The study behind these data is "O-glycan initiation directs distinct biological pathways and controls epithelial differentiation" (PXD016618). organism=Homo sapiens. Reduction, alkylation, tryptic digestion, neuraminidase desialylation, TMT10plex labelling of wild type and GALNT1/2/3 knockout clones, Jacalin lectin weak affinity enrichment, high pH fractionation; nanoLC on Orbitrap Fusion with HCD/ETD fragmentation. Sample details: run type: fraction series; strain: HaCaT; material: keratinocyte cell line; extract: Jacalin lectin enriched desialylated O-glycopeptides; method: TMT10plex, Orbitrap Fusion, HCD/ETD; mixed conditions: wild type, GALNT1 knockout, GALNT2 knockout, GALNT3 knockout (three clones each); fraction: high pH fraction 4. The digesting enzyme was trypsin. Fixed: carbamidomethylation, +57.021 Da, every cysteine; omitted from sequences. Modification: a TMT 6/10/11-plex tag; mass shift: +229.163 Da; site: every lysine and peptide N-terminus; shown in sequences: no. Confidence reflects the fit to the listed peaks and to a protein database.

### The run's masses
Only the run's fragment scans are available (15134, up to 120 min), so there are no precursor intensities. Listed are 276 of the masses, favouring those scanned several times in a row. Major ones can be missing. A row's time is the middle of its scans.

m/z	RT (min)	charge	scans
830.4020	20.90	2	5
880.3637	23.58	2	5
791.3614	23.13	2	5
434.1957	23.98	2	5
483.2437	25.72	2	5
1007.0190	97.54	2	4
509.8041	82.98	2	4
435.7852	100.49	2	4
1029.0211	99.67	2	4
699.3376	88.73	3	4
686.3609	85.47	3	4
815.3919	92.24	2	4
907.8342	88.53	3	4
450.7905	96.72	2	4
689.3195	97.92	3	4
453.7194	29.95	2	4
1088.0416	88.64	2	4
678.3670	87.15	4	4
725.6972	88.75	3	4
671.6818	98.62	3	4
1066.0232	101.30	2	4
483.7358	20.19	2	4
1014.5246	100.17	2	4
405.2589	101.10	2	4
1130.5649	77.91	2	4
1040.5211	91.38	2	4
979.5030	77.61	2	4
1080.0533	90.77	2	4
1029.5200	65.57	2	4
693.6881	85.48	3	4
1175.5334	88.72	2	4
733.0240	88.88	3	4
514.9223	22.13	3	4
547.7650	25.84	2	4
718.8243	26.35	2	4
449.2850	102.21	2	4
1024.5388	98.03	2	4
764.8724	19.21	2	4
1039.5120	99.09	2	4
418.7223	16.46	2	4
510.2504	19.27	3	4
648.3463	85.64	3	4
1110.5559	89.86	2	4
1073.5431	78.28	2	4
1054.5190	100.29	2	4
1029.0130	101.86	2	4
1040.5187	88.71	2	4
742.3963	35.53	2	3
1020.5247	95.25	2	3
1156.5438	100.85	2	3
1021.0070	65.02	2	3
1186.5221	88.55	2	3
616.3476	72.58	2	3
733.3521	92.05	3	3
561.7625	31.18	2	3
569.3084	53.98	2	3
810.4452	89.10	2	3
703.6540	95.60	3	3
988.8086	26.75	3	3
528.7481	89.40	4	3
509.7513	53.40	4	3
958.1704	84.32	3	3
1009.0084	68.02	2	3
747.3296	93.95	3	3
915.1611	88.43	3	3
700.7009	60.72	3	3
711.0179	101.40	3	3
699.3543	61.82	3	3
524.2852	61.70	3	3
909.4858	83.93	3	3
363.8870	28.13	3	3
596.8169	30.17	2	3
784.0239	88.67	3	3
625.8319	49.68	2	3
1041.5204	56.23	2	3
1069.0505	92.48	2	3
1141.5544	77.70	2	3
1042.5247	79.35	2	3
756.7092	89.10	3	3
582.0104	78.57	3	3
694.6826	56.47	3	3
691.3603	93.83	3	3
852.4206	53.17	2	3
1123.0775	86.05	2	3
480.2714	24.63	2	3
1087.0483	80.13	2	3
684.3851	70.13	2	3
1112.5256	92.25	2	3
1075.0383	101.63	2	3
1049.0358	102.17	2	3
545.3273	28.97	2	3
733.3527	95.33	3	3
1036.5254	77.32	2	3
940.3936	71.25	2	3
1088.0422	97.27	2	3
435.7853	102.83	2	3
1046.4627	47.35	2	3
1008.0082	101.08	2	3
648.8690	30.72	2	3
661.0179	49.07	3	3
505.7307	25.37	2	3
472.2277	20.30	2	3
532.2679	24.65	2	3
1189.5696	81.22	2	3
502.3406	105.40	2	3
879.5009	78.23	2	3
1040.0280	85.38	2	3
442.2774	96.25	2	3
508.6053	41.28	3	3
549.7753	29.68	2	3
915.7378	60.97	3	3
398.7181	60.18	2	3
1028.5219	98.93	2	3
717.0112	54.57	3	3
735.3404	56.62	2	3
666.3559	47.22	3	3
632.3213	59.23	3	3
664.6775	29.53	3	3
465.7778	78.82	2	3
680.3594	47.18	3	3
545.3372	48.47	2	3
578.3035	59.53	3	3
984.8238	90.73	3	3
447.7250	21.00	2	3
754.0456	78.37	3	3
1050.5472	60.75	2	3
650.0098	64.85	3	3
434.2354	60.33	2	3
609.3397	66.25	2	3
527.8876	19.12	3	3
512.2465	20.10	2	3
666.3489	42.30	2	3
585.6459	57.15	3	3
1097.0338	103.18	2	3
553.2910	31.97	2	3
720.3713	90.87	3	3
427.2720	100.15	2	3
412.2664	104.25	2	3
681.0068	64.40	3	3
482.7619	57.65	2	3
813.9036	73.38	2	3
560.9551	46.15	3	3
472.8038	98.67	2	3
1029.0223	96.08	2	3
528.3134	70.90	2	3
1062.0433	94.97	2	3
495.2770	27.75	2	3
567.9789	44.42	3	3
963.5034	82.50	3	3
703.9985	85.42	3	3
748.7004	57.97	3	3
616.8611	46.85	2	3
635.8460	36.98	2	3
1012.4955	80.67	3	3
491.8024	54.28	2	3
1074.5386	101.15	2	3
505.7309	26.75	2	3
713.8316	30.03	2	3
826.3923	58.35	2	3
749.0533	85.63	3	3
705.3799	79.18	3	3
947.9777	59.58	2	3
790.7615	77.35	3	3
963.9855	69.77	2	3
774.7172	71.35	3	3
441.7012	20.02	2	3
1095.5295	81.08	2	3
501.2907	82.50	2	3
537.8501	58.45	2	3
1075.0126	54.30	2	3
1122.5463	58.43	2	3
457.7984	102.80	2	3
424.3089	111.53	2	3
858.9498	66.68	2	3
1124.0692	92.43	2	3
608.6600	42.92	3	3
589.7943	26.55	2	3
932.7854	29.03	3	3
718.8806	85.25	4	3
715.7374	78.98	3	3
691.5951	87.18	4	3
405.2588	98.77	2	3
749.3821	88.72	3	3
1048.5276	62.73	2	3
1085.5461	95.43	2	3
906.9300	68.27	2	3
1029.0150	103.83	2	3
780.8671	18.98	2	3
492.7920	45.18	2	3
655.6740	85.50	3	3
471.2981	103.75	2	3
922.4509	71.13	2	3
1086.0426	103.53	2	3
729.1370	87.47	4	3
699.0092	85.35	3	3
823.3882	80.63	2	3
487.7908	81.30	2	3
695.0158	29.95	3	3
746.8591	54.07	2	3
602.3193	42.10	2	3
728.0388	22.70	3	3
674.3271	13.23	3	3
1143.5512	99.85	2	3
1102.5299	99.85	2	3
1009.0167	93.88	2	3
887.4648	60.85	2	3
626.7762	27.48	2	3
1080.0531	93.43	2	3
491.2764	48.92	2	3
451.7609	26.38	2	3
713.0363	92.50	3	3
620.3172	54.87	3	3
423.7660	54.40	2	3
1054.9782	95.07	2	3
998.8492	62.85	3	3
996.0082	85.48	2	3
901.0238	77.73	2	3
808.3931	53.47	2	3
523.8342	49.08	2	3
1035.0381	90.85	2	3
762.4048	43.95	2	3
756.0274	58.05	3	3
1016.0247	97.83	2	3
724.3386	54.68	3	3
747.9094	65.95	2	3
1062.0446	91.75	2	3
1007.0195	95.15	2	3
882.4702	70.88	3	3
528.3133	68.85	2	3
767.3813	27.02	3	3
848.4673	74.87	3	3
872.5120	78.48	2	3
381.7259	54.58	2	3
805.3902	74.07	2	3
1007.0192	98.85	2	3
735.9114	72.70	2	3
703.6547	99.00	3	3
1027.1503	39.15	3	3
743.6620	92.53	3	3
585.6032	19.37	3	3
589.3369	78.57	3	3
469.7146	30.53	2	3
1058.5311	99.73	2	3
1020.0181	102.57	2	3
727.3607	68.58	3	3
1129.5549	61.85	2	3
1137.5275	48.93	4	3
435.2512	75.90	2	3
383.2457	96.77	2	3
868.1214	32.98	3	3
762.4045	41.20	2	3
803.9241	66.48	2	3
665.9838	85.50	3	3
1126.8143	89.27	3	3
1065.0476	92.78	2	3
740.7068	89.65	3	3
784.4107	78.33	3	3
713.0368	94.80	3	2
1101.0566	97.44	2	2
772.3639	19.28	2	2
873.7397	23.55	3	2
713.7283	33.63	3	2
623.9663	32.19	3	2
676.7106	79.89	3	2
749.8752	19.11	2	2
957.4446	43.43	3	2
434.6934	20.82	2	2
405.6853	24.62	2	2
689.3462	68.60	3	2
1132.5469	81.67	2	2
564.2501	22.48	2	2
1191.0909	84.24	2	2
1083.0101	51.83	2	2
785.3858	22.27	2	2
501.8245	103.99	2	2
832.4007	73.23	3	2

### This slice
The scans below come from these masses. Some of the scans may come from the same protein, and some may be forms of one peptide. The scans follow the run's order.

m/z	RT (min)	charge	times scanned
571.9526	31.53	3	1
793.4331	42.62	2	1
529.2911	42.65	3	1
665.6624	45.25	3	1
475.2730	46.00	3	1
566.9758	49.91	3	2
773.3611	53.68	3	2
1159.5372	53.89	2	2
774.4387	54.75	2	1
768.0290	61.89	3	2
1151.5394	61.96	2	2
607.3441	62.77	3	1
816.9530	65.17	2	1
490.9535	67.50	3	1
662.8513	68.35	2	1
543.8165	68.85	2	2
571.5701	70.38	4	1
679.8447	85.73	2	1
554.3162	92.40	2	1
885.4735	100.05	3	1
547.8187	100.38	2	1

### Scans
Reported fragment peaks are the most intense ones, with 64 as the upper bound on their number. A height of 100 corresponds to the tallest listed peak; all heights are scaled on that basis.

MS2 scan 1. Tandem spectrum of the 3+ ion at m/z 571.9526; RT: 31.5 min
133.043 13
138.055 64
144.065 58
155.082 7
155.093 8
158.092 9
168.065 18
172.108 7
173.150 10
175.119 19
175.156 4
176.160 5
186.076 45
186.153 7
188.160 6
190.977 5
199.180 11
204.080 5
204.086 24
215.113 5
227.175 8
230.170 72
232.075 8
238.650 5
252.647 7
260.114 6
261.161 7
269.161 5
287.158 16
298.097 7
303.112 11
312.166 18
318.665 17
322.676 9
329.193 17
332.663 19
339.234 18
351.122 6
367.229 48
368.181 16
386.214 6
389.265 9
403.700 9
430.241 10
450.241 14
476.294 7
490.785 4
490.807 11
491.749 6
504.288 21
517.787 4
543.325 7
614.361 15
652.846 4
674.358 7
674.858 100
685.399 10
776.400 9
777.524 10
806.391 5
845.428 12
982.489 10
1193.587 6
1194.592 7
Fragment annotation:
imm(C(cam))	133.043
HexNAc fragment	138.055
HexNAc fragment	144.065
internal PG	155.082
y(1)-NH3	158.092
HexNAc-2H2O	168.065
y(1)	175.119
HexNAc-H2O	186.076
internal CA-CO	204.080
HexNAc	204.086
y(2)-NH3	215.113
whole tag	230.170
internal CA	232.075
b(2)++	252.647
internal HC	298.097
internal CAA	303.112
y(3)-NH3	312.166
y(3)	329.193
b(3)++	332.663
a(1)	339.234
b(1)	367.229
b(4)++	368.181
b(5)++	403.700
y(4)	430.241
Y0+++	450.241
a(2)	476.294
y(9)++	491.749
b(2)	504.288
y(5)	543.325
y(6)	614.361
Y0++	674.858
y(7)	685.399
Y1++	776.400
b(5)	806.391
y(8)	845.428
y(9)	982.489
Sequences that fit:
- HHCAAIT(O-HexNAc1Hex1)PGR (prob. 90%)

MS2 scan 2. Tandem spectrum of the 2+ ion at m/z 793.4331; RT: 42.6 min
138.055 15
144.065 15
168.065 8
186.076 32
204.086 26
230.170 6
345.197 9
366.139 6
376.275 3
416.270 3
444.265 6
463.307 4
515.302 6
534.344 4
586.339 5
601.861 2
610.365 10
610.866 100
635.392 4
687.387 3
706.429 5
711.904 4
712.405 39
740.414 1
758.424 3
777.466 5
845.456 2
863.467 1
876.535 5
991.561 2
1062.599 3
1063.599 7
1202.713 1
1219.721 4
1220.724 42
Fragment annotation:
HexNAc fragment	138.055
HexNAc fragment	144.065
HexNAc-2H2O	168.065
HexNAc-H2O	186.076
HexNAc	204.086
whole tag	230.170
b(1)	345.197
HexHexNAc	366.139
y(1)	376.275
a(2)	416.270
b(2)	444.265
y(2)	463.307
b(3)	515.302
y(3)	534.344
b(4)	586.339
Y0++	610.866
y(4)	635.392
b(5)	687.387
y(5)	706.429
Y1++	712.405
b(6)-H2O	740.414
b(6)	758.424
y(6)	777.466
b(7)	845.456
y(7)	876.535
Y0	1220.724
Sequences that fit:
- DVAATASK with O-linked sugar of composition HexNAc1Hex1 (+365.132 Da) (unlocalised) (prob. 90%)

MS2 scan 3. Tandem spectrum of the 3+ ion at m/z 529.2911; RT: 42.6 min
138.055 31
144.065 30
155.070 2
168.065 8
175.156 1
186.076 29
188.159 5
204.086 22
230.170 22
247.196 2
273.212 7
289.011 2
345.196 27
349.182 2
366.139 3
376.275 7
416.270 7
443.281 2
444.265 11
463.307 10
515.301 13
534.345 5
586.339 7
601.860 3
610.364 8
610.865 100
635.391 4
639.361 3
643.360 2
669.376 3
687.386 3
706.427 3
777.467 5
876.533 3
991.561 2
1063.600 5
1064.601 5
Fragment annotation:
HexNAc fragment	138.055
HexNAc fragment	144.065
HexNAc-2H2O	168.065
HexNAc-H2O	186.076
HexNAc	204.086
whole tag	230.170
b(1)	345.196
HexHexNAc	366.139
y(1)	376.275
a(2)	416.270
b(2)	444.265
y(2)	463.307
b(3)	515.301
y(3)	534.345
b(4)	586.339
Y0++	610.865
y(4)	635.391
b(5)-H2O	669.376
b(5)	687.386
y(5)	706.427
y(6)	777.467
y(7)	876.533
Sequences that fit:
- DVAATASK with O-linked sugar of composition HexNAc1Hex1 (+365.132 Da); the site is not settled (prob. 90%)

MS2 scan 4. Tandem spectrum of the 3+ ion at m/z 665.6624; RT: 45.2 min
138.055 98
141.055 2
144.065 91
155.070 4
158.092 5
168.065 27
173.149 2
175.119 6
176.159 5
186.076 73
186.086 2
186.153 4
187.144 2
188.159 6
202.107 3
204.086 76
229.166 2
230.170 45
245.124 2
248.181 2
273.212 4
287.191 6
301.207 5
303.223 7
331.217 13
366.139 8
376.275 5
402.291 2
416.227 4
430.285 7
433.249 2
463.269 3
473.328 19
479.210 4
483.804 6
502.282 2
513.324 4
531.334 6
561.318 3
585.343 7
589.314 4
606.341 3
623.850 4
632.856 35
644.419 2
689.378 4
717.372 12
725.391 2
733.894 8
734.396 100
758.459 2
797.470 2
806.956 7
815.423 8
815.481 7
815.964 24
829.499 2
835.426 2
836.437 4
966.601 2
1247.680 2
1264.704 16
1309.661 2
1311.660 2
Fragment annotation:
HexNAc fragment	138.055
HexNAc fragment	144.065
y(1)-NH3	158.092
HexNAc-2H2O	168.065
y(1)	175.119
HexNAc-H2O	186.076
internal NA	186.086
HexNAc	204.086
whole tag	230.170
y(2)-NH3	245.124
a(1)	303.223
b(1)	331.217
HexHexNAc	366.139
a(2)	402.291
b(2)	430.285
b(3)-H2O	513.324
b(3)	531.334
Y0++	632.856
b(4)	644.419
Y1++	734.396
b(5)	758.459
b(6)	829.499
y(8)	835.426
Y0	1264.704
Sequences that fit:
- TVTIN(HexNAc2Hex2)ASSSR (prob. 90%)

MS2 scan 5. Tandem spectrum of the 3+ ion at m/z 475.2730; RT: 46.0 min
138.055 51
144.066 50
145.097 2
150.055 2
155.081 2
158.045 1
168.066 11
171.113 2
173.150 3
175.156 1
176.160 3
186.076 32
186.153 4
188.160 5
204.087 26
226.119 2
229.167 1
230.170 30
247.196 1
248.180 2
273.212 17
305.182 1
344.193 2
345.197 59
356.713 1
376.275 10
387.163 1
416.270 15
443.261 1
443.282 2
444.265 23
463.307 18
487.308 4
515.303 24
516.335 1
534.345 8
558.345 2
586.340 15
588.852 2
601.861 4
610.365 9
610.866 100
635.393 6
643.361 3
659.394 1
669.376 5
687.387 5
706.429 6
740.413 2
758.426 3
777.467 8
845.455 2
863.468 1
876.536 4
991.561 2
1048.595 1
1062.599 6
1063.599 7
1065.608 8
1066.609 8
Fragment annotation:
HexNAc fragment	138.055
HexNAc fragment	144.066
HexNAc-2H2O	168.066
internal VA	171.113
HexNAc-H2O	186.076
HexNAc	204.087
whole tag	230.170
b(1)	345.197
y(1)	376.275
a(2)	416.270
b(2)	444.265
y(2)	463.307
a(3)	487.308
b(3)	515.303
y(3)-H2O	516.335
y(3)	534.345
a(4)	558.345
b(4)	586.340
Y0++	610.866
y(4)	635.393
a(5)	659.394
b(5)-H2O	669.376
b(5)	687.387
y(5)	706.429
b(6)-H2O	740.413
b(6)	758.426
y(6)	777.467
b(7)	845.455
y(7)	876.536
Sequences that fit:
- DVAATASK + O-linked sugar of composition HexNAc1 (+203.079 Da) (site open) (prob. 90%)

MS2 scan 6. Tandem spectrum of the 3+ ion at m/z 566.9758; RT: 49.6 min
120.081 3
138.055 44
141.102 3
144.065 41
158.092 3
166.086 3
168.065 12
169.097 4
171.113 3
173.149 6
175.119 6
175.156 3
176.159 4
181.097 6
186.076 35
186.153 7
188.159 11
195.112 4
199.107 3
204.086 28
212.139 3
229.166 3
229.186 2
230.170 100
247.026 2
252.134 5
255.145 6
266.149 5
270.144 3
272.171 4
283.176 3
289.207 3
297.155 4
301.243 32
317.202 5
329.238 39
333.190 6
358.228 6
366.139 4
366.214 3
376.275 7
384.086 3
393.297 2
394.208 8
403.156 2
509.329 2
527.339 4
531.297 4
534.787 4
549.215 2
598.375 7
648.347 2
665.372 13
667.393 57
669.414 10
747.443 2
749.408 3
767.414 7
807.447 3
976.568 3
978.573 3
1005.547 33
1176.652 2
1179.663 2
Fragment annotation:
HexNAc fragment	138.055
internal AP-CO	141.102
HexNAc fragment	144.065
y(1)-NH3	158.092
HexNAc-2H2O	168.065
internal AP	169.097
internal PT-CO	171.113
y(1)	175.119
internal PT-H2O	181.097
HexNAc-H2O	186.076
internal PP	195.112
internal PT	199.107
HexNAc	204.086
whole tag	230.170
internal PTA-H2O	252.134
y(2)-NH3	255.145
internal APP	266.149
internal PTA	270.144
y(2)	272.171
internal PAQ	297.155
a(1)	301.243
b(1)	329.238
y(6)++	333.190
HexHexNAc	366.139
internal PPAQ	394.208
b(3)-H2O	509.329
b(3)	527.339
b(4)	598.375
y(6)-NH3	648.347
y(6)	665.372
Y0++	667.393
b(5)	669.414
y(8)	807.447
y(10)	1005.547
Sequences that fit:
- VPT(O-HexNAc1Hex1)AAPPAQPR (prob. 90%)

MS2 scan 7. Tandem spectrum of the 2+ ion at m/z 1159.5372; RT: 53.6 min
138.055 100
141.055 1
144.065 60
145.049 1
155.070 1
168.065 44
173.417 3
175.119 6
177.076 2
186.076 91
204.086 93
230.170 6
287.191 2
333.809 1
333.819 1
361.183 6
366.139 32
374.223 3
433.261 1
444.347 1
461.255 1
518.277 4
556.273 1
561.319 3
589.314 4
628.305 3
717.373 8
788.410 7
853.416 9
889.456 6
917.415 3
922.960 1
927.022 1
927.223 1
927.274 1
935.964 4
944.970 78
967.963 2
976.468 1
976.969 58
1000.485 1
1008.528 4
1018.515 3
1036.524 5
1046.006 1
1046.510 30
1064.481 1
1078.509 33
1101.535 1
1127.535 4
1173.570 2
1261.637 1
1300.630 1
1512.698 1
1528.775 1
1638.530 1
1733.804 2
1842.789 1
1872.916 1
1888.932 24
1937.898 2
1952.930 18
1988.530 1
Fragment annotation:
HexNAc fragment	138.055
HexNAc fragment	144.065
HexNAc-2H2O	168.065
y(1)	175.119
HexNAc-H2O	186.076
HexNAc	204.086
whole tag	230.170
b(1)	287.191
HexHexNAc	366.139
b(2)	374.223
a(3)	433.261
b(3)	461.255
b(4)	518.277
a(5)	561.319
b(5)	589.314
y(6)-CH4SO	628.305
b(6)	717.373
b(7)	788.410
y(8)-CH4SO	853.416
b(8)	889.456
y(8)	917.415
Y0++	976.969
y(9)-CH4SO	1000.485
a(9)	1008.528
b(9)-H2O	1018.515
b(9)	1036.524
y(9)	1064.481
Y1++	1078.509
y(10)-CH4SO	1101.535
precursor-CH4SO++	1127.535
b(11)	1261.637
y(12)-CH4SO	1300.630
Y0	1952.930
Sequences that fit:
- GSSGAQATFPQGPSM(ox)ER and O-linked sugar of composition HexNAc1Hex1 (+365.132 Da), position not fixed by the fragments (prob. 90%)

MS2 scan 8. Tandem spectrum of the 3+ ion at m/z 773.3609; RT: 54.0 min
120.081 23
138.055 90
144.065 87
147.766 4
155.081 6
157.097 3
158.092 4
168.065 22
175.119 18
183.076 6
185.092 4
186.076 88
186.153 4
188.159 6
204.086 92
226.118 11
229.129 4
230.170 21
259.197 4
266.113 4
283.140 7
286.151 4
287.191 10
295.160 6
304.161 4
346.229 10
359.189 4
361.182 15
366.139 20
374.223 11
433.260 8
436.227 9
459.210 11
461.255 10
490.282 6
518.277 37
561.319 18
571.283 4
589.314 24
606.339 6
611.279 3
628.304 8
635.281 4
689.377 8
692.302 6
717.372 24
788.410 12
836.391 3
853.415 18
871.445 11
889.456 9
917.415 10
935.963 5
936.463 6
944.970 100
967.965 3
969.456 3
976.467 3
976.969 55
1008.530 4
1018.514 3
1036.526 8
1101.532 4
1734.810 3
Fragment annotation:
imm(F)	120.081
HexNAc fragment	138.055
HexNAc fragment	144.065
internal GP	155.081
internal PS-CO	157.097
y(1)-NH3	158.092
HexNAc-2H2O	168.065
y(1)	175.119
internal PS	185.092
HexNAc-H2O	186.076
HexNAc	204.086
internal PQ	226.118
whole tag	230.170
a(1)	259.197
internal PQG	283.140
y(2)-H2O	286.151
b(1)	287.191
y(2)	304.161
a(2)	346.229
HexHexNAc	366.139
b(2)	374.223
a(3)	433.260
y(8)++	459.210
b(3)	461.255
a(4)	490.282
b(4)	518.277
a(5)	561.319
y(5)-CH4SO	571.283
b(5)	589.314
y(6)-CH4SO	628.304
y(5)	635.281
a(6)	689.377
y(6)	692.302
b(6)	717.372
b(7)	788.410
y(8)-CH4SO	853.415
b(8)-H2O	871.445
b(8)	889.456
y(8)	917.415
Y0++	976.969
a(9)	1008.530
b(9)-H2O	1018.514
b(9)	1036.526
y(10)-CH4SO	1101.532
Sequences that fit:
- GSSGAQATFPQGPSM(ox)ER, carrying O-linked sugar of composition HexNAc1Hex1 (+365.132 Da) at an undetermined site (prob. 90%)

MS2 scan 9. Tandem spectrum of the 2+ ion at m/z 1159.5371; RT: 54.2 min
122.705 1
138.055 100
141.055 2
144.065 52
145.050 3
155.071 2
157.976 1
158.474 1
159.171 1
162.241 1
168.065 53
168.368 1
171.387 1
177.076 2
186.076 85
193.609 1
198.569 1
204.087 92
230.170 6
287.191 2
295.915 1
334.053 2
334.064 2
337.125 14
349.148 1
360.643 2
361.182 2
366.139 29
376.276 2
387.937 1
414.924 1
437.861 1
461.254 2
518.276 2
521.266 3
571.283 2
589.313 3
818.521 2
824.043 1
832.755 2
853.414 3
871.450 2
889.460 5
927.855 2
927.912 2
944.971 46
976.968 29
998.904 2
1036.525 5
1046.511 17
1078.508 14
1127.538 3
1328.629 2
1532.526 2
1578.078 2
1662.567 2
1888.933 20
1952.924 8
Fragment annotation: none
Sequences that fit: no reliable match

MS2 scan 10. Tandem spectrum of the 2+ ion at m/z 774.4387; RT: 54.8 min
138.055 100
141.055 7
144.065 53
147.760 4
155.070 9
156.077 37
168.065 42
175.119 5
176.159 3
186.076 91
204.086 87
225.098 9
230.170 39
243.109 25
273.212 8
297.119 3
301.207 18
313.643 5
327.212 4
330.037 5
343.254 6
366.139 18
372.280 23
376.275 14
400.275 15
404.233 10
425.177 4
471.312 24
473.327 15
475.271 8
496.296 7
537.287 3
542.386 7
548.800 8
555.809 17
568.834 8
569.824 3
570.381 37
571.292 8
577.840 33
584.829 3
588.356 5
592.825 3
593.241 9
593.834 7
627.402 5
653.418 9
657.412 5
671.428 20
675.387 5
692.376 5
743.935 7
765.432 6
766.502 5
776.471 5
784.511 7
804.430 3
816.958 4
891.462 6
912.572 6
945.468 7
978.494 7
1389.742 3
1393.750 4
Fragment annotation:
whole tag	230.170
a(1)	273.212
b(1)	301.207
y(1)	376.275
y(2)	473.327
b(3)	475.271
y(3)	570.381
b(4)	588.356
y(4)	657.412
b(5)	675.387
precursor-H2O++	765.432
b(6)	804.430
b(7)	891.462
b(8)	978.494
Sequences that fit:
- ASSLSESSPPK (prob. 90%)

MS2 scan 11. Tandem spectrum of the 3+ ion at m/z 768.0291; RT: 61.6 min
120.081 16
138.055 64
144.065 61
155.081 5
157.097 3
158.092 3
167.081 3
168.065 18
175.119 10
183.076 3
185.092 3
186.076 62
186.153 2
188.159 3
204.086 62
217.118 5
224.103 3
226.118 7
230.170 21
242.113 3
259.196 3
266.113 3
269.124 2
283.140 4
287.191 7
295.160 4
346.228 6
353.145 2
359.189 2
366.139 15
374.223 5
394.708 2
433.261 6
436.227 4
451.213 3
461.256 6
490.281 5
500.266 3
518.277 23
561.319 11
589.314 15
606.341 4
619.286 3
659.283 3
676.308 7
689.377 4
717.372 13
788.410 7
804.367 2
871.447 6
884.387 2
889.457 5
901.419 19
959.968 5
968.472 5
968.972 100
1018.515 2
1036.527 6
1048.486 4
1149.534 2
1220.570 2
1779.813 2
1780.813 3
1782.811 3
Fragment annotation:
imm(F)	120.081
HexNAc fragment	138.055
HexNAc fragment	144.065
internal GP	155.081
internal PS-CO	157.097
y(1)-NH3	158.092
internal PS-H2O	167.081
HexNAc-2H2O	168.065
y(1)	175.119
internal PS	185.092
HexNAc-H2O	186.076
HexNAc	204.086
internal GPS-H2O	224.103
internal PQ	226.118
whole tag	230.170
internal GPS	242.113
a(1)	259.196
internal PQG	283.140
b(1)	287.191
a(2)	346.228
HexHexNAc	366.139
b(2)	374.223
a(3)	433.261
y(8)++	451.213
b(3)	461.256
a(4)	490.281
b(4)-H2O	500.266
b(4)	518.277
a(5)	561.319
b(5)	589.314
y(5)	619.286
y(6)-NH3	659.283
y(6)	676.308
a(6)	689.377
b(6)	717.372
b(7)	788.410
y(7)	804.367
b(8)-H2O	871.447
y(8)-NH3	884.387
b(8)	889.457
y(8)	901.419
Y0++	968.972
b(9)-H2O	1018.515
b(9)	1036.527
y(9)	1048.486
y(10)	1149.534
y(11)	1220.570
Sequences that fit:
- GSSGAQATFPQGPSMER and O-linked sugar of composition HexNAc1Hex1 (+365.132 Da), position not fixed by the fragments (prob. 90%)

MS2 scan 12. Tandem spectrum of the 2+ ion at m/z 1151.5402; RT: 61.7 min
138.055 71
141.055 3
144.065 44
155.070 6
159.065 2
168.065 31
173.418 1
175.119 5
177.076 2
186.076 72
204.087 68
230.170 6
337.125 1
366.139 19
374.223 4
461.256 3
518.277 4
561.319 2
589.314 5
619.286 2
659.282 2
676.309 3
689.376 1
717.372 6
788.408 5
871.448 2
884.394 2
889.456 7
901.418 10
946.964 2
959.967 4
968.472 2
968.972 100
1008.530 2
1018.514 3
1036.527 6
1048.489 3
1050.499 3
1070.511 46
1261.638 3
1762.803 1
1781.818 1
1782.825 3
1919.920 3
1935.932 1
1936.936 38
Fragment annotation:
HexNAc fragment	138.055
HexNAc fragment	144.065
HexNAc-2H2O	168.065
y(1)	175.119
HexNAc-H2O	186.076
HexNAc	204.087
whole tag	230.170
HexHexNAc	366.139
b(2)	374.223
b(3)	461.256
b(4)	518.277
a(5)	561.319
b(5)	589.314
y(5)	619.286
y(6)-NH3	659.282
y(6)	676.309
a(6)	689.376
b(6)	717.372
b(7)	788.408
b(8)-H2O	871.448
y(8)-NH3	884.394
b(8)	889.456
y(8)	901.418
Y0++	968.972
a(9)	1008.530
b(9)-H2O	1018.514
b(9)	1036.527
y(9)	1048.489
Y1++	1070.511
b(11)	1261.638
Y0	1936.936
Sequences that fit:
- GSSGAQATFPQGPSMER + O-linked sugar of composition HexNAc1Hex1 (+365.132 Da) (site open) (prob. 90%)

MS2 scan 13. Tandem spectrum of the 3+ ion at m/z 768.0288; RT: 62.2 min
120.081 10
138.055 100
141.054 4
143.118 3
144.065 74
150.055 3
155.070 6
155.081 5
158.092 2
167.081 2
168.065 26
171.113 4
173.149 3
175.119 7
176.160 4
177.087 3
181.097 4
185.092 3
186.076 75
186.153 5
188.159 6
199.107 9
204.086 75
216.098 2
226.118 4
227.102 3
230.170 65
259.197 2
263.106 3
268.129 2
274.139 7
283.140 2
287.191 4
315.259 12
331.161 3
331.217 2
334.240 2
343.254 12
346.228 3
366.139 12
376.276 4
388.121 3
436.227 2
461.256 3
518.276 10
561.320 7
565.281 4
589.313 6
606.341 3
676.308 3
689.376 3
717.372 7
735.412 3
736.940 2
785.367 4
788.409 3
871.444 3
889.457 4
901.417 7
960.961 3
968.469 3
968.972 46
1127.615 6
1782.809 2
Fragment annotation:
imm(F)	120.081
HexNAc fragment	138.055
HexNAc fragment	144.065
internal GP	155.081
y(1)-NH3	158.092
internal PS-H2O	167.081
HexNAc-2H2O	168.065
y(1)	175.119
internal PS	185.092
HexNAc-H2O	186.076
HexNAc	204.086
internal SGA	216.098
internal PQ	226.118
whole tag	230.170
a(1)	259.197
internal PQG	283.140
b(1)	287.191
a(2)	346.228
HexHexNAc	366.139
b(3)	461.256
b(4)	518.276
a(5)	561.320
b(5)	589.313
y(6)	676.308
a(6)	689.376
b(6)	717.372
b(7)	788.409
b(8)-H2O	871.444
b(8)	889.457
y(8)	901.417
Y0++	968.972
Sequences that fit:
- GSSGAQATFPQGPSMER plus O-linked sugar of composition HexNAc1Hex1 (+365.132 Da), site not determined (prob. 90%)

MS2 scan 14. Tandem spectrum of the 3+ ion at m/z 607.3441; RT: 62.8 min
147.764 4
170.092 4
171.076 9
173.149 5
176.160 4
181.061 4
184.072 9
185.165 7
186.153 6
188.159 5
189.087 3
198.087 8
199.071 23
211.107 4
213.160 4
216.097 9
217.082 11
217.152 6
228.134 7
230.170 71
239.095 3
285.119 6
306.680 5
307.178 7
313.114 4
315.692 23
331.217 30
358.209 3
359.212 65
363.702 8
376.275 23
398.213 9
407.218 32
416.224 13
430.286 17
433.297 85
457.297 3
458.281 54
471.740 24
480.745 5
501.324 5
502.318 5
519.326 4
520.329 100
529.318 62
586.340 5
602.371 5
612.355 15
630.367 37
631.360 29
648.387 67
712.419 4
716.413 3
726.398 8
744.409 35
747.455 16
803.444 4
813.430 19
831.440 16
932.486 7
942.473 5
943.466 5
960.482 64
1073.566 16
Fragment annotation:
internal LV-CO	185.165
internal SE-CO	189.087
internal TN-H2O	198.087
internal SE-H2O	199.071
internal LV	213.160
internal TN	216.097
internal SE	217.082
y(2)++	217.152
internal VQ	228.134
whole tag	230.170
y(4)-H2O++	315.692
a(1)	331.217
b(1)	359.212
y(1)	376.275
a(2)	430.286
y(2)	433.297
b(2)	458.281
a(3)	501.324
y(3)-H2O	502.318
y(3)	520.329
b(3)	529.318
a(4)	602.371
b(4)-H2O	612.355
b(4)	630.367
y(4)-NH3	631.360
y(4)	648.387
a(5)	716.413
b(5)-H2O	726.398
b(5)	744.409
y(5)	747.455
a(6)	803.444
b(6)-H2O	813.430
b(6)	831.440
a(7)	932.486
b(7)-H2O	942.473
b(7)	960.482
b(8)	1073.566
Sequences that fit:
- EVATNSELVQSGK (prob. 99%)

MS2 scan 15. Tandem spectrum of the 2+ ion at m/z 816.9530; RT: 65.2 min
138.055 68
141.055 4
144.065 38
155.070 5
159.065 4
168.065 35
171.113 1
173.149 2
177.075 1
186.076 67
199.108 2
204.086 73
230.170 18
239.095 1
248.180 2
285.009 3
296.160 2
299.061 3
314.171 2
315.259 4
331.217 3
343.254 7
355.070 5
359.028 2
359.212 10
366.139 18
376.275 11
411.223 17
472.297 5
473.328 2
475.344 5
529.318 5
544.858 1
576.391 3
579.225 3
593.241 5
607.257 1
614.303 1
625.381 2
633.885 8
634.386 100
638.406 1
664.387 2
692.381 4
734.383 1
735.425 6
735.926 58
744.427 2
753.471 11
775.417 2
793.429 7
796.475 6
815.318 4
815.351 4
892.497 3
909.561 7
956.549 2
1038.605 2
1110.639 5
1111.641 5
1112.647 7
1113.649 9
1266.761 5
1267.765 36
Fragment annotation:
HexNAc fragment	138.055
HexNAc fragment	144.065
HexNAc-2H2O	168.065
internal LG	171.113
HexNAc-H2O	186.076
HexNAc	204.086
whole tag	230.170
a(1)	331.217
b(1)	359.212
HexHexNAc	366.139
y(1)	376.275
b(2)	472.297
y(2)	475.344
b(3)	529.318
y(3)	576.391
Y0++	634.386
a(4)	664.387
b(4)	692.381
Y1++	735.926
b(5)-H2O	775.417
b(5)	793.429
y(5)	796.475
b(6)	892.497
y(6)	909.561
Y0	1267.765
Sequences that fit:
- ELGYT(O-HexNAc1Hex1)VK (prob. 90%)

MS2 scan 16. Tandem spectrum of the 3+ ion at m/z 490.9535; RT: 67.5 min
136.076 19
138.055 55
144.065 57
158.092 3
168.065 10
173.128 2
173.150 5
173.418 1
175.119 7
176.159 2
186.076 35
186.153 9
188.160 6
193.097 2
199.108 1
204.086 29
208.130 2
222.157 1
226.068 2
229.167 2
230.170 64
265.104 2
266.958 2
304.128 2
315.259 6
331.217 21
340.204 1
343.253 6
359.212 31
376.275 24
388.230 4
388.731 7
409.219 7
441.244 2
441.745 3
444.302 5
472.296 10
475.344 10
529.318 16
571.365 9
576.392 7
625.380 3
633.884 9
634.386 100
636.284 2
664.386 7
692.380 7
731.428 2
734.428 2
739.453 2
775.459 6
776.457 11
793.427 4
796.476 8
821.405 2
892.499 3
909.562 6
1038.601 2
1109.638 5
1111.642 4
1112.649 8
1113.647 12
Fragment annotation:
imm(Y)	136.076
HexNAc fragment	138.055
HexNAc fragment	144.065
HexNAc-2H2O	168.065
HexNAc-H2O	186.076
HexNAc	204.086
whole tag	230.170
a(1)	331.217
b(1)	359.212
y(1)	376.275
a(2)	444.302
b(2)	472.296
y(2)	475.344
b(3)	529.318
y(3)	576.392
Y0++	634.386
a(4)	664.386
b(4)	692.380
y(4)	739.453
b(5)	793.427
y(5)	796.476
b(6)	892.499
y(6)	909.562
Sequences that fit:
- ELGYT(O-HexNAc1)VK (prob. 90%)

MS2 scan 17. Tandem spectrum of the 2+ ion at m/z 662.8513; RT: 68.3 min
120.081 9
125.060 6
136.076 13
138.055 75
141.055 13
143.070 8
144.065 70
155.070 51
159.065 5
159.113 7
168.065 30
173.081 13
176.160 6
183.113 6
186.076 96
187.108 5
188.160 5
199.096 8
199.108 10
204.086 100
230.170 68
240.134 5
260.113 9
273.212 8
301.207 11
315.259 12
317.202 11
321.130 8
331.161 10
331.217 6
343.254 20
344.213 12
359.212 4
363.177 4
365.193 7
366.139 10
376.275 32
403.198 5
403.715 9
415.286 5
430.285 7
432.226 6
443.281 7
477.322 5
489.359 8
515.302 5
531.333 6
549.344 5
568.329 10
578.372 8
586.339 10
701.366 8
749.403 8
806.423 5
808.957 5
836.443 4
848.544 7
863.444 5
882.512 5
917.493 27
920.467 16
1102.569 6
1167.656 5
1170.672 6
Fragment annotation:
imm(Y)	136.076
y(2)-H2O	187.108
whole tag	230.170
a(1)	273.212
b(1)	301.207
b(4)-H2O	568.329
b(4)	586.339
b(5)	749.403
b(6)	806.423
b(7)	863.444
b(8)	920.467
b(10)-H2O	1102.569
Sequences that fit:
- APSTYGGGLSVS (prob. 85%)

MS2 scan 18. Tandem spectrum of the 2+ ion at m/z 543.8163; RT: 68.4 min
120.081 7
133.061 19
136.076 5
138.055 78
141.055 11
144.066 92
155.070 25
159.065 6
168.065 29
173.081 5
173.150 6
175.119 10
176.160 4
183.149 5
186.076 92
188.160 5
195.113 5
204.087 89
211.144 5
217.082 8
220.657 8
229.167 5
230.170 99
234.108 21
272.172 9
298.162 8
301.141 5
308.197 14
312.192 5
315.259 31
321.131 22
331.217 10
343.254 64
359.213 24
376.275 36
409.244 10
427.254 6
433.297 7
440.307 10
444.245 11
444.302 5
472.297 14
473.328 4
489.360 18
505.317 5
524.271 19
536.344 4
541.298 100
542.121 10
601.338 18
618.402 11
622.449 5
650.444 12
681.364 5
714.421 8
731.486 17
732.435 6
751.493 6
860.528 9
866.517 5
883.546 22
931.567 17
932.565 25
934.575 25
Fragment annotation: none
Sequences that fit: unidentified

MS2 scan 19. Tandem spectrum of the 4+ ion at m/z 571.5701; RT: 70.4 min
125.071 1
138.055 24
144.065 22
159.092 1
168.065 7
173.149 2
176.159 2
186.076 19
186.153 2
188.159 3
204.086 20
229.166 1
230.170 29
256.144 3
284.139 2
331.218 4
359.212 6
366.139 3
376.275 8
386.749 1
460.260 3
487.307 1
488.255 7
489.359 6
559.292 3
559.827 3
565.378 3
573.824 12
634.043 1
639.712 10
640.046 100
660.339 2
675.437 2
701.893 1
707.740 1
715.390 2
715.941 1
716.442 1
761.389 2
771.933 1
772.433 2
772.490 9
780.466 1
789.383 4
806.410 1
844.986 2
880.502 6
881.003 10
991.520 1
Fragment annotation:
HexNAc fragment	138.055
HexNAc fragment	144.065
imm(W)	159.092
HexNAc-2H2O	168.065
HexNAc-H2O	186.076
HexNAc	204.086
whole tag	230.170
internal PW-CO	256.144
internal PW	284.139
a(1)	331.218
b(1)	359.212
HexHexNAc	366.139
y(1)	376.275
y(4)++	386.749
a(2)	460.260
internal EK	487.307
b(2)	488.255
y(2)	489.359
b(3)	559.292
y(5)++	565.378
b(6)++	573.824
Y0+++	640.046
b(4)	660.339
y(3)	675.437
Y1+++	707.740
b(8)++	715.390
y(8)++	715.941
y(8)++ isotope	716.442
a(5)	761.389
b(9)++	771.933
b(9)++ isotope	772.433
y(4)	772.490
y(9)++	780.466
b(5)	789.383
Sequences that fit:
- EEAT(O-HexNAc1Hex1)EKPWLK (prob. 90%)

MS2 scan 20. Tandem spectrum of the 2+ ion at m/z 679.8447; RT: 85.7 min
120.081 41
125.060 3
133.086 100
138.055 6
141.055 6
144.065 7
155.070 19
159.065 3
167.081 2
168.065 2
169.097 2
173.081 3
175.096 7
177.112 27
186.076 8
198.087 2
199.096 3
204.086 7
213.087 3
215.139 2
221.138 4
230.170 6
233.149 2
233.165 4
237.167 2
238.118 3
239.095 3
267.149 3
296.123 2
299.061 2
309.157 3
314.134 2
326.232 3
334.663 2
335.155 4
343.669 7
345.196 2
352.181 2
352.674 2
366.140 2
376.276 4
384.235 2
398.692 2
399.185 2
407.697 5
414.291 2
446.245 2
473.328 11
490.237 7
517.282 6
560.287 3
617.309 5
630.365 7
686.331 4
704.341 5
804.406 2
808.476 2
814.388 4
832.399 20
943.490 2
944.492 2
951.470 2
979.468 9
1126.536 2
Fragment annotation:
imm(F)	120.081
y(2)-H2O	215.139
whole tag	230.170
y(2)	233.149
b(1)	345.196
b(2)	446.245
b(3)	560.287
b(4)	617.309
b(5)-H2O	686.331
b(5)	704.341
a(6)	804.406
b(6)-H2O	814.388
b(6)	832.399
a(7)	951.470
b(7)	979.468
b(8)	1126.536
Sequences that fit:
- DTNGSQFFIT (prob. 99%)

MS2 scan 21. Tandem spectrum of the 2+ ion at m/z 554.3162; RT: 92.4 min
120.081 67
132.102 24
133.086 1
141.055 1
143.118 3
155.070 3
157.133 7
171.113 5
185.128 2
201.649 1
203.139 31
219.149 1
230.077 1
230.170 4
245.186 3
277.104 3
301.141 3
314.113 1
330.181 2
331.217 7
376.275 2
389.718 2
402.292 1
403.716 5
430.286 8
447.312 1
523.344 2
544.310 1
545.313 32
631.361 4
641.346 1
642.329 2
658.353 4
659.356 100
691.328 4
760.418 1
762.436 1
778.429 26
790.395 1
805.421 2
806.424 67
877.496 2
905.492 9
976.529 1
Fragment annotation:
imm(F)	120.081
y(1)	132.102
internal VA-CO	143.118
internal VA	171.113
y(2)-H2O	185.128
y(2)	203.139
internal DN	230.077
whole tag	230.170
b(1)	331.217
a(2)	402.292
b(2)	430.286
b(3)	545.313
a(4)	631.361
b(4)-H2O	641.346
b(4)-NH3	642.329
b(4)	659.356
a(5)	778.429
b(5)	806.424
a(6)	877.496
b(6)	905.492
b(7)	976.529
Sequences that fit:
- TVDNFVAL (prob. 99%)

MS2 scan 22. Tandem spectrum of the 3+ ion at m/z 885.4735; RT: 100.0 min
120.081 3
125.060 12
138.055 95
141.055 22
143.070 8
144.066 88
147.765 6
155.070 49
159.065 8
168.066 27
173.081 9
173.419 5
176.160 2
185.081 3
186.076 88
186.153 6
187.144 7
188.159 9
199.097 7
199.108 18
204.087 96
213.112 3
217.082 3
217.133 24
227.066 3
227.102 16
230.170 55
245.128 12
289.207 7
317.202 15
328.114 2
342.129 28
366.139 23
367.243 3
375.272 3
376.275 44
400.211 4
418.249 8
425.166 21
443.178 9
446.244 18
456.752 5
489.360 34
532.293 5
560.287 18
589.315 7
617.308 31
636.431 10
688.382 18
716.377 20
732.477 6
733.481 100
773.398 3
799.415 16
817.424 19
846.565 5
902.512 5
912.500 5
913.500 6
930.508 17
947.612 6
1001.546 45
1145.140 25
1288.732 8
Fragment annotation:
imm(F)	120.081
HexNAc fragment	138.055
HexNAc fragment	144.066
HexNAc-2H2O	168.066
HexNAc-H2O	186.076
internal PE-CO	199.108
HexNAc	204.087
internal DT	217.082
internal PF-CO	217.133
internal PE	227.102
whole tag	230.170
internal PF	245.128
a(1)	289.207
b(1)	317.202
internal PED	342.129
HexHexNAc	366.139
y(4)++	367.243
y(1)	376.275
a(2)	418.249
internal PEDT	443.178
b(2)	446.244
y(2)	489.360
a(3)	532.293
b(3)	560.287
a(4)	589.315
b(4)	617.308
y(3)	636.431
a(5)	688.382
b(5)	716.377
y(4)	733.481
b(6)-H2O	799.415
b(6)	817.424
y(5)	846.565
a(7)	902.512
b(7)-H2O	912.500
b(7)-H2O isotope	913.500
b(7)	930.508
y(6)	947.612
b(8)	1001.546
Y0++	1145.140
y(9)	1288.732
Sequences that fit:
- SENGVTLAPEDTLPFLK, carrying O-linked sugar of composition HexNAc1Hex1 (+365.132 Da) at an undetermined site (prob. 90%)

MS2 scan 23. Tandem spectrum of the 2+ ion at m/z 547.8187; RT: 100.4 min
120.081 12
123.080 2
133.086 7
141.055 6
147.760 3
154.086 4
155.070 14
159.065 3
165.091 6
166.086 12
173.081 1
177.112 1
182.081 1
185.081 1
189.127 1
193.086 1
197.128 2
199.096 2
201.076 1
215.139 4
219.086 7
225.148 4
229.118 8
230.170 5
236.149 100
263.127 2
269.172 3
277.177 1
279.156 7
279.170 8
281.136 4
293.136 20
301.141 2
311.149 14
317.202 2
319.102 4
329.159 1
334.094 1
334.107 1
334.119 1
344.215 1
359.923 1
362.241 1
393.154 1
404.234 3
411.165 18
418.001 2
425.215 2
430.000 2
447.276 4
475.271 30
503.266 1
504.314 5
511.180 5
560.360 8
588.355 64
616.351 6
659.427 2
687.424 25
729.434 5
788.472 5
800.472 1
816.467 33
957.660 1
Fragment annotation:
imm(F)	120.081
y(1)	166.086
whole tag	230.170
y(2)	279.170
b(1)	317.202
b(2)	404.234
a(3)	447.276
b(3)	475.271
a(4)	560.360
b(4)	588.355
a(5)	659.427
b(5)	687.424
a(6)	788.472
b(6)	816.467
Sequences that fit:
- SSAIVEIF (prob. 99%)

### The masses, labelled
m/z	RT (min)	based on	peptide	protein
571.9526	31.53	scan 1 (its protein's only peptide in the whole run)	HHCAAIT(O-HexNAc1Hex1)PGR	GLG1 (rests on one peptide)
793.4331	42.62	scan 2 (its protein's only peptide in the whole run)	DVAATASK and O-linked sugar of composition HexNAc1Hex1 (+365.132 Da), position not fixed by the fragments	MIA3 (rests on one peptide)
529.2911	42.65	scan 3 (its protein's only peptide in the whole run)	DVAATASK plus O-linked sugar of composition HexNAc1Hex1 (+365.132 Da), site not determined	MIA3 (rests on one peptide)
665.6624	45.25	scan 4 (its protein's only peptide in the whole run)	TVTIN(HexNAc2Hex2)ASSSR	PTGS2 (rests on one peptide)
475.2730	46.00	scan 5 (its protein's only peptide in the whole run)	DVAATASK with O-linked sugar of composition HexNAc1 (+203.079 Da) (unlocalised)	MIA3 (rests on one peptide)
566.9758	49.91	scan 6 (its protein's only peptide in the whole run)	VPT(O-HexNAc1Hex1)AAPPAQPR	MGAT1 (rests on one peptide)
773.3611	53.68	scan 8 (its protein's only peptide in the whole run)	GSSGAQATFPQGPSM(ox)ER plus O-linked sugar of composition HexNAc1Hex1 (+365.132 Da), site not determined	SPINT1 (rests on one peptide)
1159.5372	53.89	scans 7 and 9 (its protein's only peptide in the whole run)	GSSGAQATFPQGPSM(ox)ER + O-linked sugar of composition HexNAc1Hex1 (+365.132 Da) (site open)	SPINT1 (rests on one peptide)
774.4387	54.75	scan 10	ASSLSESSPPK	LIMA1
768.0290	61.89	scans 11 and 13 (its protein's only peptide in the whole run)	GSSGAQATFPQGPSMER, carrying O-linked sugar of composition HexNAc1Hex1 (+365.132 Da) at an undetermined site	SPINT1 (rests on one peptide)
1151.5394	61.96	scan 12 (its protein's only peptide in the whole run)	GSSGAQATFPQGPSMER with O-linked sugar of composition HexNAc1Hex1 (+365.132 Da); the site is not settled	SPINT1 (rests on one peptide)
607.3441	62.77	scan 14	EVATNSELVQSGK	KRT14 (or a close relative)
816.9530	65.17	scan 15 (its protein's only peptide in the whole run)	ELGYT(O-HexNAc1Hex1)VK	LRPAP1 (rests on one peptide)
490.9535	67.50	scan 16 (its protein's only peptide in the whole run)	ELGYT(O-HexNAc1)VK	LRPAP1 (rests on one peptide)
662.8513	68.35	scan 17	APSTYGGGLSVS	KRT14 (or a close relative)
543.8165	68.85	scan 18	unknown	-
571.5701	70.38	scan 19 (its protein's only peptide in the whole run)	EEAT(O-HexNAc1Hex1)EKPWLK	GALNT6 (rests on one peptide)
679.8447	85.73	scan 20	DTNGSQFFIT	PPIB (or a close relative)
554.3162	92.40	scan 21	TVDNFVAL	PPIB
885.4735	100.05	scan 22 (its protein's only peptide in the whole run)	SENGVTLAPEDTLPFLK plus O-linked sugar of composition HexNAc1Hex1 (+365.132 Da), site not determined	BMPR1A (rests on one peptide)
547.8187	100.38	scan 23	SSAIVEIF	LIMA1

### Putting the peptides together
- Scans 10 and 23: 2 peptides of LIM domain and actin-binding protein 1 (LIMA1, Q9UHB6). These scans cover residues 31-38 and 367-377 of its 759 residues.
- Scans 14 and 17: 2 peptides of Keratin, type I cytoskeletal 14 (KRT14, P02533). These scans cover residues 42-53 and 316-328 of its 472 residues. Each could also come from a close relative.
- Scans 20 and 21: 2 peptides of Peptidyl-prolyl cis-trans isomerase B (PPIB, P23284). These scans cover residues 72-79 and 146-155 of its 216 residues. 1 of the peptides could also come from a close relative.